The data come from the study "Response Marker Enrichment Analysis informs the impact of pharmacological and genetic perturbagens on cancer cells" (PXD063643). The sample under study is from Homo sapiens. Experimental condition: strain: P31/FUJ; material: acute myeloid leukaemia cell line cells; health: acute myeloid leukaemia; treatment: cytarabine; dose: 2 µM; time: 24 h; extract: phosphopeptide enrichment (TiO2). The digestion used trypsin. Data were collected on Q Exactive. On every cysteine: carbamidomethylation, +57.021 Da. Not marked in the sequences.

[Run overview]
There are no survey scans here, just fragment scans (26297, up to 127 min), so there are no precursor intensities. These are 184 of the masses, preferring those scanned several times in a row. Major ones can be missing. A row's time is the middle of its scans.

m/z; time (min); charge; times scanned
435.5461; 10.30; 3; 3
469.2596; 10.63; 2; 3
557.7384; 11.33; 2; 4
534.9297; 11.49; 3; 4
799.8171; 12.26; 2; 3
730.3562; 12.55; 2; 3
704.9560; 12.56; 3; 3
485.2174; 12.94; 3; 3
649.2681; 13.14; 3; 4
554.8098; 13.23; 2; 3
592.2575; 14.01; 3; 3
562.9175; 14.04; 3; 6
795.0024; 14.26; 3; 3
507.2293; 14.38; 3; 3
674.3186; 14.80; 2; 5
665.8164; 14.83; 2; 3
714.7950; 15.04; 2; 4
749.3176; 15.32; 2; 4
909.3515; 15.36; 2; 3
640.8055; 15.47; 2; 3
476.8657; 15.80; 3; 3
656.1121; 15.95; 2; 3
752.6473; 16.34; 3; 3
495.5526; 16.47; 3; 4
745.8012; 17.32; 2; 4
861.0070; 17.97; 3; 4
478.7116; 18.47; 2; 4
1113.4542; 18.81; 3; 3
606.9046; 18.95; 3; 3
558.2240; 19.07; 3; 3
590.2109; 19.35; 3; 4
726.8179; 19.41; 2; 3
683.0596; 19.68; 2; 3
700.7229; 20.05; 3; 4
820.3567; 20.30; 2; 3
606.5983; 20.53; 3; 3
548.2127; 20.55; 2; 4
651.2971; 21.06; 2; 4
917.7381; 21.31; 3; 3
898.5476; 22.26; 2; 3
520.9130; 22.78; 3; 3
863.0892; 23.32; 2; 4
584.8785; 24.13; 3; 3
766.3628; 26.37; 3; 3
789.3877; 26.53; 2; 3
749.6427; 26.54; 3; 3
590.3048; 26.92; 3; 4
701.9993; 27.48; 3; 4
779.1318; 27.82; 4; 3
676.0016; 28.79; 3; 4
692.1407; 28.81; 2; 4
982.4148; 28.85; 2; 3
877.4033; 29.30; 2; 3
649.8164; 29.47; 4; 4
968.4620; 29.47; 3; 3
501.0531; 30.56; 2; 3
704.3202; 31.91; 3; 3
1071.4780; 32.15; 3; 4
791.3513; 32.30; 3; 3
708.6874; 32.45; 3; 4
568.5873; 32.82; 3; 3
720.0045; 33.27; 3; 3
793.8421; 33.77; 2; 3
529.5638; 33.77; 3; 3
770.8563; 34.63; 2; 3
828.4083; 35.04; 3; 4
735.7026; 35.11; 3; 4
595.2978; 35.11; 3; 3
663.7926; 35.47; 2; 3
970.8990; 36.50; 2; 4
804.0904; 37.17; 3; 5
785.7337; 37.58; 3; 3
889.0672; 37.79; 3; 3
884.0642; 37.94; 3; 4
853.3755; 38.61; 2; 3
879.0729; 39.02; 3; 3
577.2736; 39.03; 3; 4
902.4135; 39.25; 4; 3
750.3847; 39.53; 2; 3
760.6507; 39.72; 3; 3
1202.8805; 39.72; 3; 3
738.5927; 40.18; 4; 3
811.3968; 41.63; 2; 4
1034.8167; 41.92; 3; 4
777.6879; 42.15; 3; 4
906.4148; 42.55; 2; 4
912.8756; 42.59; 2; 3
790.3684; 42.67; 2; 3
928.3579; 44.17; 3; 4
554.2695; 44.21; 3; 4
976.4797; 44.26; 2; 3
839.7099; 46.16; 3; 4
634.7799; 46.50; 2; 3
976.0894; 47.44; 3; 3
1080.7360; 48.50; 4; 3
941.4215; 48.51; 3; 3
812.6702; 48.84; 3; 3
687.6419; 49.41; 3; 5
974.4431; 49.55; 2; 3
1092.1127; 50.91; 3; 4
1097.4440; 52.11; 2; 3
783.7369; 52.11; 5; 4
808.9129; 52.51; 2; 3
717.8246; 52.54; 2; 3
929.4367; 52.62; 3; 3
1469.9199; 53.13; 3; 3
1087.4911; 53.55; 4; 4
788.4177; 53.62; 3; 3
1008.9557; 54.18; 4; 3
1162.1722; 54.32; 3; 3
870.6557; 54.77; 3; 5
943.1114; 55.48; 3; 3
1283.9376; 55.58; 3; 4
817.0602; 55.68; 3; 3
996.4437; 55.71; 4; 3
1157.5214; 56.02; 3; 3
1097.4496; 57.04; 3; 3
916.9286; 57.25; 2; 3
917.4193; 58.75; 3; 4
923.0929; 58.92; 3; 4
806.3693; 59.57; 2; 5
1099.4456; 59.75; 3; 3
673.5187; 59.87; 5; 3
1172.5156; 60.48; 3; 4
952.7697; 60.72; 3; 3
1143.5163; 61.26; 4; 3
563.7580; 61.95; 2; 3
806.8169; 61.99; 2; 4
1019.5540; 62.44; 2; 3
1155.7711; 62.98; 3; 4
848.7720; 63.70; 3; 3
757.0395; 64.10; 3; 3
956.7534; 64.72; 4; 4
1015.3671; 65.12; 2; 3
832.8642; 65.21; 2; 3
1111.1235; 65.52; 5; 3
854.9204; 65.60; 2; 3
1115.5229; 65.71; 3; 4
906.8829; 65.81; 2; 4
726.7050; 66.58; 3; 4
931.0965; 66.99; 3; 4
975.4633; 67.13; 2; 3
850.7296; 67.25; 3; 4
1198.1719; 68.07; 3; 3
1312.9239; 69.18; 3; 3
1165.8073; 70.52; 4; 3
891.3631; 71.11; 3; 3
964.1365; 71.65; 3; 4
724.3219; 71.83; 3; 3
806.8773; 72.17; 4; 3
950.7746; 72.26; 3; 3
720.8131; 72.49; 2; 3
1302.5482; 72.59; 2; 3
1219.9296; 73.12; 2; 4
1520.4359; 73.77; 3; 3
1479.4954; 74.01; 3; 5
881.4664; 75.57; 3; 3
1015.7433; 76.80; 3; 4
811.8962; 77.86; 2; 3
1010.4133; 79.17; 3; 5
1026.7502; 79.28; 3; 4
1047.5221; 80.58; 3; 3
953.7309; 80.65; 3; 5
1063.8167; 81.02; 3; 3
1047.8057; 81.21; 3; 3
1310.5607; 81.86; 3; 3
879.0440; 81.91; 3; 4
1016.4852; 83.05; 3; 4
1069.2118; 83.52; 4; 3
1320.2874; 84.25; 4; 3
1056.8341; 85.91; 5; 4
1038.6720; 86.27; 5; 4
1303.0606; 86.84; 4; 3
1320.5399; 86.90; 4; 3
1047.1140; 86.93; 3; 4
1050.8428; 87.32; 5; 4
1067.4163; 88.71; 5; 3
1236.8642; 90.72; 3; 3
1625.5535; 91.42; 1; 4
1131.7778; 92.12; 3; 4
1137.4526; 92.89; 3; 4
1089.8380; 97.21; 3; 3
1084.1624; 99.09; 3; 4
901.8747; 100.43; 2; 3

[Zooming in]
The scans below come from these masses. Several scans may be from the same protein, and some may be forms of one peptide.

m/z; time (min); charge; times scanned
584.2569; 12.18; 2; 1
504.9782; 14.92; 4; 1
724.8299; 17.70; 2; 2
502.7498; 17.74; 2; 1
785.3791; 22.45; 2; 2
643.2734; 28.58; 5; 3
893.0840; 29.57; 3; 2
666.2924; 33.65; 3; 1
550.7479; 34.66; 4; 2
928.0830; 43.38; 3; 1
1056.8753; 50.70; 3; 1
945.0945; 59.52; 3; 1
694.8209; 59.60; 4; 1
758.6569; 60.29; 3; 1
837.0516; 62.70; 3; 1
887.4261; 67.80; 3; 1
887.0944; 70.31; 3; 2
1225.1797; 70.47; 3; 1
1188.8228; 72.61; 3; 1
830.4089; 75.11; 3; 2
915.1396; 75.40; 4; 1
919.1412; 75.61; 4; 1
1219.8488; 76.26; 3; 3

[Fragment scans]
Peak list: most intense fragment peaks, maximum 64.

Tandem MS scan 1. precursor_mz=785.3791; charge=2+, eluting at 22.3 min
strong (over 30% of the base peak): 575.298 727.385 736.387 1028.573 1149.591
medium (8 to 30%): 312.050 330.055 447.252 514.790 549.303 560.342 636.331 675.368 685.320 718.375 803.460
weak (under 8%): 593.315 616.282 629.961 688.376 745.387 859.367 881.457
Best hit: SISSS[+79.9663]PQKDLTQAK
Confidence in the match: 90%
Not ruled out: none in contention
Assigned peaks: y4 at 447.252, y9(2+) at 514.790, y10-H3PO4(2+) at 549.303, y5 at 560.342, y12-H3PO4(2+) at 636.331, y6 at 675.368, y12(2+) at 685.320, p-H3PO4(2+) at 736.387, y7 at 803.460, y9 at 1028.573

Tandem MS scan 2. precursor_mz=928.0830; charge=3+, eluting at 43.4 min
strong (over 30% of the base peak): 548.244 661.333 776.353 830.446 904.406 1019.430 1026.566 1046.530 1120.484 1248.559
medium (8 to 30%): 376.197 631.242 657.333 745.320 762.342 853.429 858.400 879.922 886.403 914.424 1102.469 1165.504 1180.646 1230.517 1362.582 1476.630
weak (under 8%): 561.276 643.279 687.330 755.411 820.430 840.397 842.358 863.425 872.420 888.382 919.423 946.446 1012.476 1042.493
Best hit: SNSSM[+15.9949]AALIAQSENNQTDQDLGDNSR
Confidence in the match: 90%
Not ruled out: none in contention
Assigned peaks: y3 at 376.197, y5 at 548.244, y6 at 661.333, y7 at 776.353, y8-H2O at 886.403, y8 at 904.406, y9 at 1019.430, y10-H2O at 1102.469, y10 at 1120.484, y11-H2O at 1230.517, y11 at 1248.559, y12 at 1362.582, y13 at 1476.630

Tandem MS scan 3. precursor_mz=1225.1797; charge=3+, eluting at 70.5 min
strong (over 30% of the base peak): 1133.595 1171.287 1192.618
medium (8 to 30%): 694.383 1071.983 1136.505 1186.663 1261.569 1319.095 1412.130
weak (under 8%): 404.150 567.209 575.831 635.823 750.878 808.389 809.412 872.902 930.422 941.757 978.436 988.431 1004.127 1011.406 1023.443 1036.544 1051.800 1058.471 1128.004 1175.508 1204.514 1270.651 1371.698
Best hit: [+42.0106]-M[+15.9949]VDYSVWDHIEVS[+79.9663]DDEDETHPNIDTASLFR
Confidence in the match: 99%
Not ruled out: none in contention
Assigned peaks: b3 at 404.150, b4 at 567.209, y11(2+) at 635.823, y6 at 694.383, y13(2+) at 750.878, y14(2+) at 808.389, y7 at 809.412, y15(2+) at 872.902, y16(2+) at 930.422, y9 at 1036.544, y19-H3PO4(2+) at 1071.983, y10 at 1133.595, y20-H3PO4(2+) at 1136.505, y22-H3PO4(2+) at 1261.569, y11 at 1270.651, y23-H3PO4(2+) at 1319.095, y12 at 1371.698, y24-H3PO4(2+) at 1412.130

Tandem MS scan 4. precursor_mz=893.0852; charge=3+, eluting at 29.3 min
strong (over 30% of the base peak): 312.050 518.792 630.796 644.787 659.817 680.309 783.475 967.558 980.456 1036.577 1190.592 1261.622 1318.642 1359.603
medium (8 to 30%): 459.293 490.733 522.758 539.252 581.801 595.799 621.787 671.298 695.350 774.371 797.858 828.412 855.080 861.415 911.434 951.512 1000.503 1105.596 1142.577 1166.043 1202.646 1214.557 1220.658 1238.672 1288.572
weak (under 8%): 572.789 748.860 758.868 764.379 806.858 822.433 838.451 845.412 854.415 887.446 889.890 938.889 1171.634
Best hit: TDSQSVRHS[+79.9663]PIAPSS[+79.9663]PSPQVLAQK
Confidence in the match: 85%
Not ruled out: none in contention
Assigned peaks: y4 at 459.293, b9-H3PO4(2+) at 490.733, y10-H3PO4(2+) at 518.792, b10-H3PO4(2+) at 539.252, b11-H3PO4(2+) at 595.799, b11(2+) at 644.787, y12(2+) at 659.817, b12-H2O(2+) at 671.298, b12(2+) at 680.309, y13(2+) at 695.350, b7 at 774.371, y7 at 783.475, b15-H3PO4(2+) at 806.858, b8 at 911.434, b17-H2O(2+) at 938.889, y9 at 967.558, b9-H3PO4 at 980.456, y10-H3PO4 at 1036.577, b11-H3PO4 at 1190.592, y12-H3PO4 at 1220.658, b12-H3PO4 at 1261.622, b11 at 1288.572, y12 at 1318.642, b12 at 1359.603

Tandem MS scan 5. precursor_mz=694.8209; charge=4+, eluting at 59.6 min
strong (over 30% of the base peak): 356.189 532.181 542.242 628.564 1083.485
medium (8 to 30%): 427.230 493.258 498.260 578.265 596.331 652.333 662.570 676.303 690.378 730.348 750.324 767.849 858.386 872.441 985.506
Best hit: AAAAAAAATM[+15.9949]ALAAPSS[+79.9663]PTPES[+79.9663]PTMLTK picked at isotope +1
Confidence in the match: 40%
Not ruled out: AAAAAAAATM[+15.9949]ALAAPS[+79.9663]SPTPES[+79.9663]PTMLTK picked at isotope +1 (10%)
The doubt is over which residue is modified.
Assigned peaks, taking the likeliest candidate: b5 at 356.189, b6 at 427.230, y9-H3PO4(2+) at 493.258, b7 at 498.260, y9(2+) at 542.242, b9-H2O at 652.333, y6 at 690.378, y14-H3PO4(2+) at 767.849, y9-H3PO4 at 985.506, y9 at 1083.485

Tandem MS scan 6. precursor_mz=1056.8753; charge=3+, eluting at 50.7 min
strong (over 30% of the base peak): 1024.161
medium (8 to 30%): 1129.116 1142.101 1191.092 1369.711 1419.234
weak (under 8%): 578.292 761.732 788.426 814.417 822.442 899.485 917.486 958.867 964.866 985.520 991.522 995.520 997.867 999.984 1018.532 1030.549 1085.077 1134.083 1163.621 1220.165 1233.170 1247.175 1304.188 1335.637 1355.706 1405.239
Best hit: LFDQQLS[+79.9663]PGLRPRPQVPGEANPINMVSK
Confidence in the match: 90%
Not ruled out: none in contention
Assigned peaks: y5 at 578.292, y7 at 788.426, b7-H3PO4 at 814.417, y17(2+) at 917.486, y18(2+) at 995.520, b20-H3PO4(2+) at 1085.077, y21(2+) at 1129.116, b20(2+) at 1134.083, b21-H3PO4(2+) at 1142.101, y22-H3PO4(2+) at 1163.621, b21(2+) at 1191.092, y23-H3PO4(2+) at 1220.165, b23-H3PO4(2+) at 1247.175, b24-H3PO4(2+) at 1304.188, b11 at 1335.637, y13 at 1355.706, b25-H3PO4(2+) at 1369.711, b26-H3PO4(2+) at 1419.234

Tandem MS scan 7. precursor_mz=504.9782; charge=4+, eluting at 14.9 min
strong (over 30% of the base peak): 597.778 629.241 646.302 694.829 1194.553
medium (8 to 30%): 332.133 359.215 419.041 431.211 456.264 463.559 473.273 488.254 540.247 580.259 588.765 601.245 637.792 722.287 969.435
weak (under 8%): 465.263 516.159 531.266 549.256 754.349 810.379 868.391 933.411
Best hit: NHS[+79.9663]PLPPPQTNHEEPSR
Confidence in the match: 99%
Not ruled out: none in contention
Assigned peaks: y11(3+) at 431.211, y12(3+) at 463.559, y4 at 488.254, b4 at 516.159, b5-H3PO4 at 531.266, y9-H2O(2+) at 540.247, y9(2+) at 549.256, y10-H2O(2+) at 588.765, y10(2+) at 597.778, a5 at 601.245, b5 at 629.241, y11-NH3(2+) at 637.792, y11(2+) at 646.302, y12(2+) at 694.829, y6 at 754.349, y7 at 868.391, y8 at 969.435, y10 at 1194.553

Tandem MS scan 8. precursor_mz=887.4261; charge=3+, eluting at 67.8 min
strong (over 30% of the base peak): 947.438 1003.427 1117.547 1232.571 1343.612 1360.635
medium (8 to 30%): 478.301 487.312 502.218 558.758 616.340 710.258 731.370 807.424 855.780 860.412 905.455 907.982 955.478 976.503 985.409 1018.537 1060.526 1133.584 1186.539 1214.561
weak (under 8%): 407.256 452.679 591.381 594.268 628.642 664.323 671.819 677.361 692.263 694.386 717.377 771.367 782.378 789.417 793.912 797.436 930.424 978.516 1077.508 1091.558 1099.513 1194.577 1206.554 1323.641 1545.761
Best hit: SPSWT[+79.9663]APPVIALQN[+0.9840]GLSEDEALQR
Confidence in the match: 90%
Not ruled out: none in contention
Assigned peaks: int PPVIA at 478.301, y5 at 616.340, y12-H2O(2+) at 671.819, b6 at 710.258, y6 at 731.370, y7 at 860.412, b9-H3PO4 at 905.455, y8-NH3 at 930.424, y8 at 947.438, b9-H2O at 985.409, b9 at 1003.427, b10-H3PO4 at 1018.537, y9 at 1060.526, y10 at 1117.547, y11-H2O at 1214.561, y11 at 1232.571, y12-NH3 at 1343.612, y12 at 1360.635

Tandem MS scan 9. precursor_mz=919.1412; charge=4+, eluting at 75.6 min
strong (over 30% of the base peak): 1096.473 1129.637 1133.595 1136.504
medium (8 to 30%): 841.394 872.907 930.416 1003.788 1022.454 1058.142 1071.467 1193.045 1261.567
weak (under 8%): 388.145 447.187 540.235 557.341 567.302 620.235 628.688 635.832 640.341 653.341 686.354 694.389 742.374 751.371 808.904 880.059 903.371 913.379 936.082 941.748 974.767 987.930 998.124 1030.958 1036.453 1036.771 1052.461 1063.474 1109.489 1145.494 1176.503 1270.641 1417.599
The same neutral mass as scan 3, at another charge, but 5 min later. Shared peaks include scan 3's y6, y10, y11, y11(2+), y15(2+) and y16(2+).
Best hit: [+42.0106]-M[+15.9949]VDYSVWDHIEVS[+79.9663]DDEDETHPNIDTASLFR
Confidence in the match: 60%
Not ruled out: [+42.0106]-M[+15.9949]VDY[+79.9663]SVWDHIEVSDDEDETHPNIDTASLFR (15%); [+42.0106]-M[+15.9949]VDYS[+79.9663]VWDHIEVSDDEDETHPNIDTASLFR (10%)
The doubt is over which residue is modified.
Assigned peaks, taking the likeliest candidate: y10(2+) at 567.302, y11(2+) at 635.832, y12(2+) at 686.354, y6 at 694.389, y13-NH3(2+) at 742.374, y15(2+) at 872.907, y16(2+) at 930.416, y17(2+) at 987.930, y18-H3PO4(2+) at 1022.454, y26(3+) at 1036.453, y10 at 1133.595, y20-H3PO4(2+) at 1136.504, y20-H2O(2+) at 1176.503, y21-H3PO4(2+) at 1193.045, y22-H3PO4(2+) at 1261.567, y11 at 1270.641

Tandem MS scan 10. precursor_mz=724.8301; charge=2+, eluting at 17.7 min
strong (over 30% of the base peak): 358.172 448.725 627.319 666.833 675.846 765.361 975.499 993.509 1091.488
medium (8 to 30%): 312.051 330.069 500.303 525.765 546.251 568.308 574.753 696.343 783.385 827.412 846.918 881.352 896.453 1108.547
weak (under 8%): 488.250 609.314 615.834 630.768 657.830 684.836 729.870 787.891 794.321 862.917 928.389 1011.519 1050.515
Best hit: GGKDPLSS[+79.9663]PGGPGSR
Confidence in the match: 85%
Not ruled out: none in contention
Assigned peaks: b4 at 358.172, y11(2+) at 546.251, b6 at 568.308, y7-H2O at 609.314, y7 at 627.319, p-H3PO4(2+) at 675.846, y8-H3PO4 at 696.343, y8 at 794.321, y9 at 881.352, y10-H3PO4 at 896.453, y11-H3PO4 at 993.509, y11 at 1091.488, y12-H3PO4 at 1108.547

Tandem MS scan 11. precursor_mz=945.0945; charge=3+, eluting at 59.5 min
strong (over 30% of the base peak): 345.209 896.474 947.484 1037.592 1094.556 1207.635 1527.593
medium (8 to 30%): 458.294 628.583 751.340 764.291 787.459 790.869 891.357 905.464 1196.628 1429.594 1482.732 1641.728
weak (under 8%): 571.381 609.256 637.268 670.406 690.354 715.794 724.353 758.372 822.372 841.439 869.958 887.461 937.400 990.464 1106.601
Best hit: KIIVTDS[+79.9663]DDDDDDVIFCSEILPTK
Confidence in the match: 75%
Not ruled out: KIIVT[+79.9663]DSDDDDDDVIFCSEILPTK (15%)
The doubt is over which residue is modified.
Assigned peaks, taking the likeliest candidate: y3 at 345.209, y4 at 458.294, y5 at 571.381, b6 at 670.406, b13(2+) at 764.291, y7 at 787.459, y8 at 947.484, y9 at 1094.556, y10 at 1207.635, b13-H3PO4 at 1429.594, b13 at 1527.593, b15-H3PO4 at 1641.728

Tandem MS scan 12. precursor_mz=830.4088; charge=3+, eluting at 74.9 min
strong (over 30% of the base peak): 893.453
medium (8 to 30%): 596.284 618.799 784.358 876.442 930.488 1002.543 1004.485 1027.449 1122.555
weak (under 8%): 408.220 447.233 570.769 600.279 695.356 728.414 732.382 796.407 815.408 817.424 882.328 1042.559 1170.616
Best hit: LLDFGS[+79.9663]LSNLQVTQPTVGMNFK
Confidence in the match: 50%
Not ruled out: LLDFGSLS[+79.9663]NLQVTQPTVGMNFK (40%)
The doubt is over which residue is modified.
Assigned peaks, taking the likeliest candidate: y3 at 408.220, y8(2+) at 447.233, y5 at 596.284, int PTVGMN at 600.279, y6 at 695.356, y7 at 796.407, y8-NH3 at 876.442, y8 at 893.453, y9-NH3 at 1004.485, b9 at 1027.449, b10-H3PO4 at 1042.559, y10 at 1122.555, b11-H3PO4 at 1170.616

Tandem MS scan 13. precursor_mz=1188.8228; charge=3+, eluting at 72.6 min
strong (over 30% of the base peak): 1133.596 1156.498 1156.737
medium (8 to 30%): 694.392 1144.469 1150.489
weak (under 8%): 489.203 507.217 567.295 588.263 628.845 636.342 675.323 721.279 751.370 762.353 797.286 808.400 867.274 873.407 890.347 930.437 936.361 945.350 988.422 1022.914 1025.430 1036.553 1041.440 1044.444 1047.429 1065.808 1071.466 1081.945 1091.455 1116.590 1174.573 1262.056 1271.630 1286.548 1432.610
Best hit: VDYS[+79.9663]VWDHIEVS[+79.9663]DDEDETHPNIDTASLFR
Confidence in the match: 35%
Not ruled out: VDY[+79.9663]SVWDHIEVS[+79.9663]DDEDETHPNIDTASLFR (20%)
The doubt is over which residue is modified.
Assigned peaks, taking the likeliest candidate: y10(2+) at 567.295, y6 at 694.392, y14(2+) at 808.400, y16(2+) at 930.437, b7 at 945.350, y9 at 1036.553, y18(2+) at 1071.466, y10-NH3 at 1116.590, y10 at 1133.596

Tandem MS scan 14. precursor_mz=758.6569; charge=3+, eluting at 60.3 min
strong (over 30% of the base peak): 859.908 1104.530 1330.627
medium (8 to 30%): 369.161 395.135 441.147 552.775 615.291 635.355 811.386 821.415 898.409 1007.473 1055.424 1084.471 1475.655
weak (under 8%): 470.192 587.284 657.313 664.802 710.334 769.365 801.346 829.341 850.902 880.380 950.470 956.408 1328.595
Best hit: CLS[+79.9663]DPGPHPEPGEGEPFFPK
Confidence in the match: 90%
Not ruled out: none in contention
Assigned peaks: y10(2+) at 552.775, int PGPHPE at 615.291, y5 at 635.355, y12-NH3(2+) at 657.313, y15(2+) at 811.386, y7 at 821.415, y16-H2O(2+) at 850.902, y16(2+) at 859.908, y8 at 950.470, y9 at 1007.473, b19-H2O(2+) at 1055.424, y10 at 1104.530, y12 at 1330.627

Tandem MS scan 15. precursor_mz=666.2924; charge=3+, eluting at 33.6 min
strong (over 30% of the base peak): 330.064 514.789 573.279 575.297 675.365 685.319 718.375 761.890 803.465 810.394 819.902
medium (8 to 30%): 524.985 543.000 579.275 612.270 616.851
Best hit: YPS[+79.9663]SISSS[+79.9663]PQKDLTQAK
Confidence in the match: 25%
Not ruled out: YPSS[+79.9663]ISSS[+79.9663]PQKDLTQAK (20%); YPS[+79.9663]SIS[+79.9663]SSPQKDLTQAK (10%); YPS[+79.9663]SISS[+79.9663]SPQKDLTQAK (10%)
The doubt is over which residue is modified.
Assigned peaks, taking the likeliest candidate: y9(2+) at 514.789, y6 at 675.365, y12(2+) at 685.319, y7 at 803.465, y15-H3PO4(2+) at 819.902

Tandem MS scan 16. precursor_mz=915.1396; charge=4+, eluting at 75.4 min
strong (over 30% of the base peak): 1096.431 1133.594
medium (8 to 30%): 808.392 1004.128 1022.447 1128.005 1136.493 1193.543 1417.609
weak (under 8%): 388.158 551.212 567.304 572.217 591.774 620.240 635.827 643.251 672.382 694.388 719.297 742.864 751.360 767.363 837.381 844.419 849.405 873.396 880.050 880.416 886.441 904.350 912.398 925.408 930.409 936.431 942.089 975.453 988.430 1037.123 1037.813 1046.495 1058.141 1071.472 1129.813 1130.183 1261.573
Relative to scan 3, this peptide measures about 15.99 Da lighter. Recurring here: that scan's y6, y10, y11(2+), y14(2+) and y16(2+). Moved by the same mass: that scan's b3 to 388.158, b4 to 551.212.
Best hit: [+42.0106]-MVDYSVWDHIEVS[+79.9663]DDEDETHPNIDTASLFR
Confidence in the match: 90%
Not ruled out: none in contention
Assigned peaks: b3 at 388.158, b4 at 551.212, y10(2+) at 567.304, b5-H2O at 620.240, y11(2+) at 635.827, y6 at 694.388, b6-H2O at 719.297, y14(2+) at 808.392, y23(3+) at 912.398, y16(2+) at 930.409, y18-H3PO4(2+) at 1022.447, y10 at 1133.594, y20-H3PO4(2+) at 1136.493, y22-H3PO4(2+) at 1261.573, b11 at 1417.609

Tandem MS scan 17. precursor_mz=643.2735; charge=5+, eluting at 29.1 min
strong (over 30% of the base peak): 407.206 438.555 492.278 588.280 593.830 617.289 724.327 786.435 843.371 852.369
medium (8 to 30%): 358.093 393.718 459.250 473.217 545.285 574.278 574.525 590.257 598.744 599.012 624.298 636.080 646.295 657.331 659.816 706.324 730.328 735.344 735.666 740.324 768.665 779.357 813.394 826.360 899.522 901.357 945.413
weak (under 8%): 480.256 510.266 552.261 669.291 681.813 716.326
Best hit: RPPEEDFRHS[+79.9663]PEEDFRQS[+79.9663]PQEHFR
Confidence in the match: 90%
Not ruled out: none in contention
Assigned peaks: y6(2+) at 407.206, y3 at 459.250, b4 at 480.256, b9-NH3(2+) at 574.278, y4 at 588.280, b10-H3PO4(2+) at 617.289, y10-H3PO4(2+) at 657.331, y10(2+) at 706.324, b6 at 724.327, b12-H3PO4(2+) at 730.328, y12-H3PO4(2+) at 779.357, y6 at 813.394, b14-H3PO4(2+) at 852.369, b14(2+) at 901.357

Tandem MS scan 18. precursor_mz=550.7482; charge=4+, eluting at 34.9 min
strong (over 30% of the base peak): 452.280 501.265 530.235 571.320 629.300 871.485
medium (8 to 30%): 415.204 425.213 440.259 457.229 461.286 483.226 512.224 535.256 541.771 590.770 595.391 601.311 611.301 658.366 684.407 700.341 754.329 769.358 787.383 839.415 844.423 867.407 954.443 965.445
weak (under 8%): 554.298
Best hit: HTFSGVASVESSS[+79.9663]GEAFHVGK
Confidence in the match: 60%
Not ruled out: HTFSGVASVES[+79.9663]SSGEAFHVGK (15%); HTFSGVASVESS[+79.9663]SGEAFHVGK (10%)
The doubt is over which residue is modified.
Assigned peaks, taking the likeliest candidate: y4 at 440.259, y9-H3PO4(2+) at 457.229, b5-H2O at 512.224, b5 at 530.235, a6 at 601.311, b6-H2O at 611.301, b6 at 629.300, y6 at 658.366, b7 at 700.341, b8-H2O at 769.358, b8 at 787.383, y8 at 844.423

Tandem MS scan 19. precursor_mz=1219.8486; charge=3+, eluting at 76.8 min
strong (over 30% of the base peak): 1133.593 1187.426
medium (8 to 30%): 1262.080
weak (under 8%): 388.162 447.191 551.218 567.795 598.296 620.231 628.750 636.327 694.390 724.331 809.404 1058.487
Best hit: [+42.0106]-MVDYS[+79.9663]VWDHIEVSDDEDETHPNIDTASLFR
Confidence in the match: 25%
Not ruled out: [+42.0106]-MVDYSVWDHIEVS[+79.9663]DDEDETHPNIDTASLFR (20%); [+42.0106]-MVDYSVWDHIEVSDDEDET[+79.9663]HPNIDTASLFR (15%)
The doubt is over which residue is modified.
Assigned peaks, taking the likeliest candidate: b4 at 551.218, b5-H3PO4 at 620.231, y6 at 694.390, y7 at 809.404, y10 at 1133.593, y22-NH3(2+) at 1262.080

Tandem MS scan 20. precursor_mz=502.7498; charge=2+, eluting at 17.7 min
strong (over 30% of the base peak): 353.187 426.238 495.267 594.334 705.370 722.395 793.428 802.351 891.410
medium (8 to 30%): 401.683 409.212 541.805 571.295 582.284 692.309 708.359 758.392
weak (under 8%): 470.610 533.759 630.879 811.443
Best hit: IAQVS[+79.9663]PGPR
Confidence in the match: 95%
Not ruled out: none in contention
Assigned peaks: y7-H2O(2+) at 401.683, y4-NH3 at 409.212, y4 at 426.238, y5-H3PO4 at 495.267, y6-H3PO4 at 594.334, y6 at 692.309, y7-H3PO4 at 722.395, y8-H3PO4 at 793.428, y7-H2O at 802.351, y8 at 891.410

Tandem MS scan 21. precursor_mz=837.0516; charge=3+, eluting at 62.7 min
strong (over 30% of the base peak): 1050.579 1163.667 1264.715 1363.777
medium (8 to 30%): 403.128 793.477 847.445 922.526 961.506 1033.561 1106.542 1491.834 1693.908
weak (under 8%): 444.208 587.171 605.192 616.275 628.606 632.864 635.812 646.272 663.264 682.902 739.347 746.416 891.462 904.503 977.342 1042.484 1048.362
Best hit: SMDS[+79.9663]SDLSDGAVTLQEYLELKK
Confidence in the match: 60%
Not ruled out: SMDSS[+79.9663]DLSDGAVTLQEYLELKK (25%); S[+79.9663]MDSSDLSDGAVTLQEYLELKK (10%)
The doubt is over which residue is modified.
Assigned peaks, taking the likeliest candidate: b4-H3PO4 at 403.128, b6-H3PO4 at 605.192, y10(2+) at 632.864, y13(2+) at 746.416, y6 at 793.477, y15(2+) at 847.445, y7-H2O at 904.503, y7 at 922.526, y17(2+) at 961.506, b10-H3PO4 at 977.342, y8-NH3 at 1033.561, y8 at 1050.579, y9 at 1163.667, y10 at 1264.715, y11 at 1363.777, y13 at 1491.834, y15 at 1693.908

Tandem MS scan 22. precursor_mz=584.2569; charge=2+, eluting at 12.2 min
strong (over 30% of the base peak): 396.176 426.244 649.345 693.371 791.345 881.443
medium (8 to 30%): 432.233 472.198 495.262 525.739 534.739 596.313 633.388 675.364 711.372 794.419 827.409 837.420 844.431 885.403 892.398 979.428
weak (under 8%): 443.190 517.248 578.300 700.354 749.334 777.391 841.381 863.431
Best hit: STSTPTS[+79.9663]PGPR
Confidence in the match: 95%
Not ruled out: STSTPT[+79.9663]SPGPR (5%)
The doubt is over which residue is modified.
Assigned peaks, taking the likeliest candidate: y7(2+) at 396.176, y4 at 426.244, y5-H3PO4 at 495.262, y6-H3PO4 at 596.313, y7-H3PO4 at 693.371, y7 at 791.345, y8-H3PO4 at 794.419, y9-H3PO4 at 881.443, y8 at 892.398, y9 at 979.428

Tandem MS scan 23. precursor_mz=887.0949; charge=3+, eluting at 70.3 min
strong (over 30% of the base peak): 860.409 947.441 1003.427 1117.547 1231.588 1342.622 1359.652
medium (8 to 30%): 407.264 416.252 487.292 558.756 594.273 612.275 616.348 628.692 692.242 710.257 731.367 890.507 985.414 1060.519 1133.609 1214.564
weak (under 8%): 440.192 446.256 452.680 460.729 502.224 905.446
Compared with scan 8, this peptide measures about 0.99 Da lighter. The peaks in common include that scan's b6, b9, y6, y7, y8, y9 and y10. Moved by the same mass: that scan's y11 to 1231.588, y12 to 1359.652.
Best hit: S[+79.9663]PSWTAPPVIALQNGLSEDEALQR
Confidence in the match: 70%
Not ruled out: SPS[+79.9663]WTAPPVIALQNGLSEDEALQR (20%); SPSWT[+79.9663]APPVIALQNGLSEDEALQR (5%)
The doubt is over which residue is modified.
Assigned peaks, taking the likeliest candidate: int PPVI at 407.264, b4-H3PO4 at 440.192, b6-H3PO4 at 612.275, b6-H2O at 692.242, b6 at 710.257, y6 at 731.367, y7 at 860.409, b9-H3PO4 at 905.446, y8 at 947.441, b9-H2O at 985.414, b9 at 1003.427, y9 at 1060.519, y10 at 1117.547, y11-NH3 at 1214.564, y11 at 1231.588, y12-NH3 at 1342.622, y12 at 1359.652

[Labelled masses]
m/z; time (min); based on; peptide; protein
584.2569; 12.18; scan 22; STSTPTS[+79.9663]PGPR (site uncertain); ATXN2L
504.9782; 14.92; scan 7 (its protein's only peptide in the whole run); NHS[+79.9663]PLPPPQTNHEEPSR; LCP2 (rests on one peptide)
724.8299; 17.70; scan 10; GGKDPLSS[+79.9663]PGGPGSR; EML3
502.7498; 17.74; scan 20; IAQVS[+79.9663]PGPR; INCENP
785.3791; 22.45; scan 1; SISSS[+79.9663]PQKDLTQAK; UBAP2L
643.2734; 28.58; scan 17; RPPEEDFRHS[+79.9663]PEEDFRQS[+79.9663]PQEHFR; RBM12B
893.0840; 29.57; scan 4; TDSQSVRHS[+79.9663]PIAPSS[+79.9663]PSPQVLAQK; INCENP
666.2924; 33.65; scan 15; YPS[+79.9663]SISSS[+79.9663]PQKDLTQAK (only a guess); UBAP2L, if the peptide is right
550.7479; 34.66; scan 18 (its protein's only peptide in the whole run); HTFSGVASVESSS[+79.9663]GEAFHVGK (site uncertain); AHSG of Bos taurus, a contaminant (rests on one peptide)
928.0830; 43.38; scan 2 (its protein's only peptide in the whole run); SNSSM[+15.9949]AALIAQSENNQTDQDLGDNSR; MLLT10 (rests on one peptide)
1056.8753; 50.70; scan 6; LFDQQLS[+79.9663]PGLRPRPQVPGEANPINMVSK; INPP5D
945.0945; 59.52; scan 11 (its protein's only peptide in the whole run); KIIVTDS[+79.9663]DDDDDDVIFCSEILPTK (site uncertain); ZBTB33 (rests on one peptide)
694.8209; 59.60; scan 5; AAAAAAAATM[+15.9949]ALAAPSS[+79.9663]PTPES[+79.9663]PTMLTK picked at isotope +1 (only a guess); INCENP, if the peptide is right
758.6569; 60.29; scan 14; CLS[+79.9663]DPGPHPEPGEGEPFFPK; SLC9A1
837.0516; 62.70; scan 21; SMDS[+79.9663]SDLSDGAVTLQEYLELKK (site uncertain); GIT1
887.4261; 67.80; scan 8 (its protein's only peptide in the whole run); SPSWT[+79.9663]APPVIALQN[+0.9840]GLSEDEALQR; ZFAND2B (rests on one peptide)
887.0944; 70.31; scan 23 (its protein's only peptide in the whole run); S[+79.9663]PSWTAPPVIALQNGLSEDEALQR (site uncertain); ZFAND2B (rests on one peptide)
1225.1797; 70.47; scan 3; [+42.0106]-M[+15.9949]VDYSVWDHIEVS[+79.9663]DDEDETHPNIDTASLFR; CDC37
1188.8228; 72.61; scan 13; VDYS[+79.9663]VWDHIEVS[+79.9663]DDEDETHPNIDTASLFR (only a guess); CDC37, if the peptide is right
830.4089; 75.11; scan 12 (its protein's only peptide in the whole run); LLDFGS[+79.9663]LSNLQVTQPTVGMNFK (site uncertain); RPS17 (rests on one peptide)
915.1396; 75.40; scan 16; [+42.0106]-MVDYSVWDHIEVS[+79.9663]DDEDETHPNIDTASLFR; CDC37
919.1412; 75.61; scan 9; [+42.0106]-M[+15.9949]VDYSVWDHIEVS[+79.9663]DDEDETHPNIDTASLFR (site uncertain); CDC37
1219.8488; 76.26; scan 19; [+42.0106]-MVDYS[+79.9663]VWDHIEVSDDEDETHPNIDTASLFR (only a guess); CDC37, if the peptide is right

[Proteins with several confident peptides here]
- Scans 4 and 20: 2 peptides of Inner centromere protein (INCENP, Q9NQS7). These scans cover residues 259-267 and 298-321 of its 918 residues. Scan 5 may belong here too.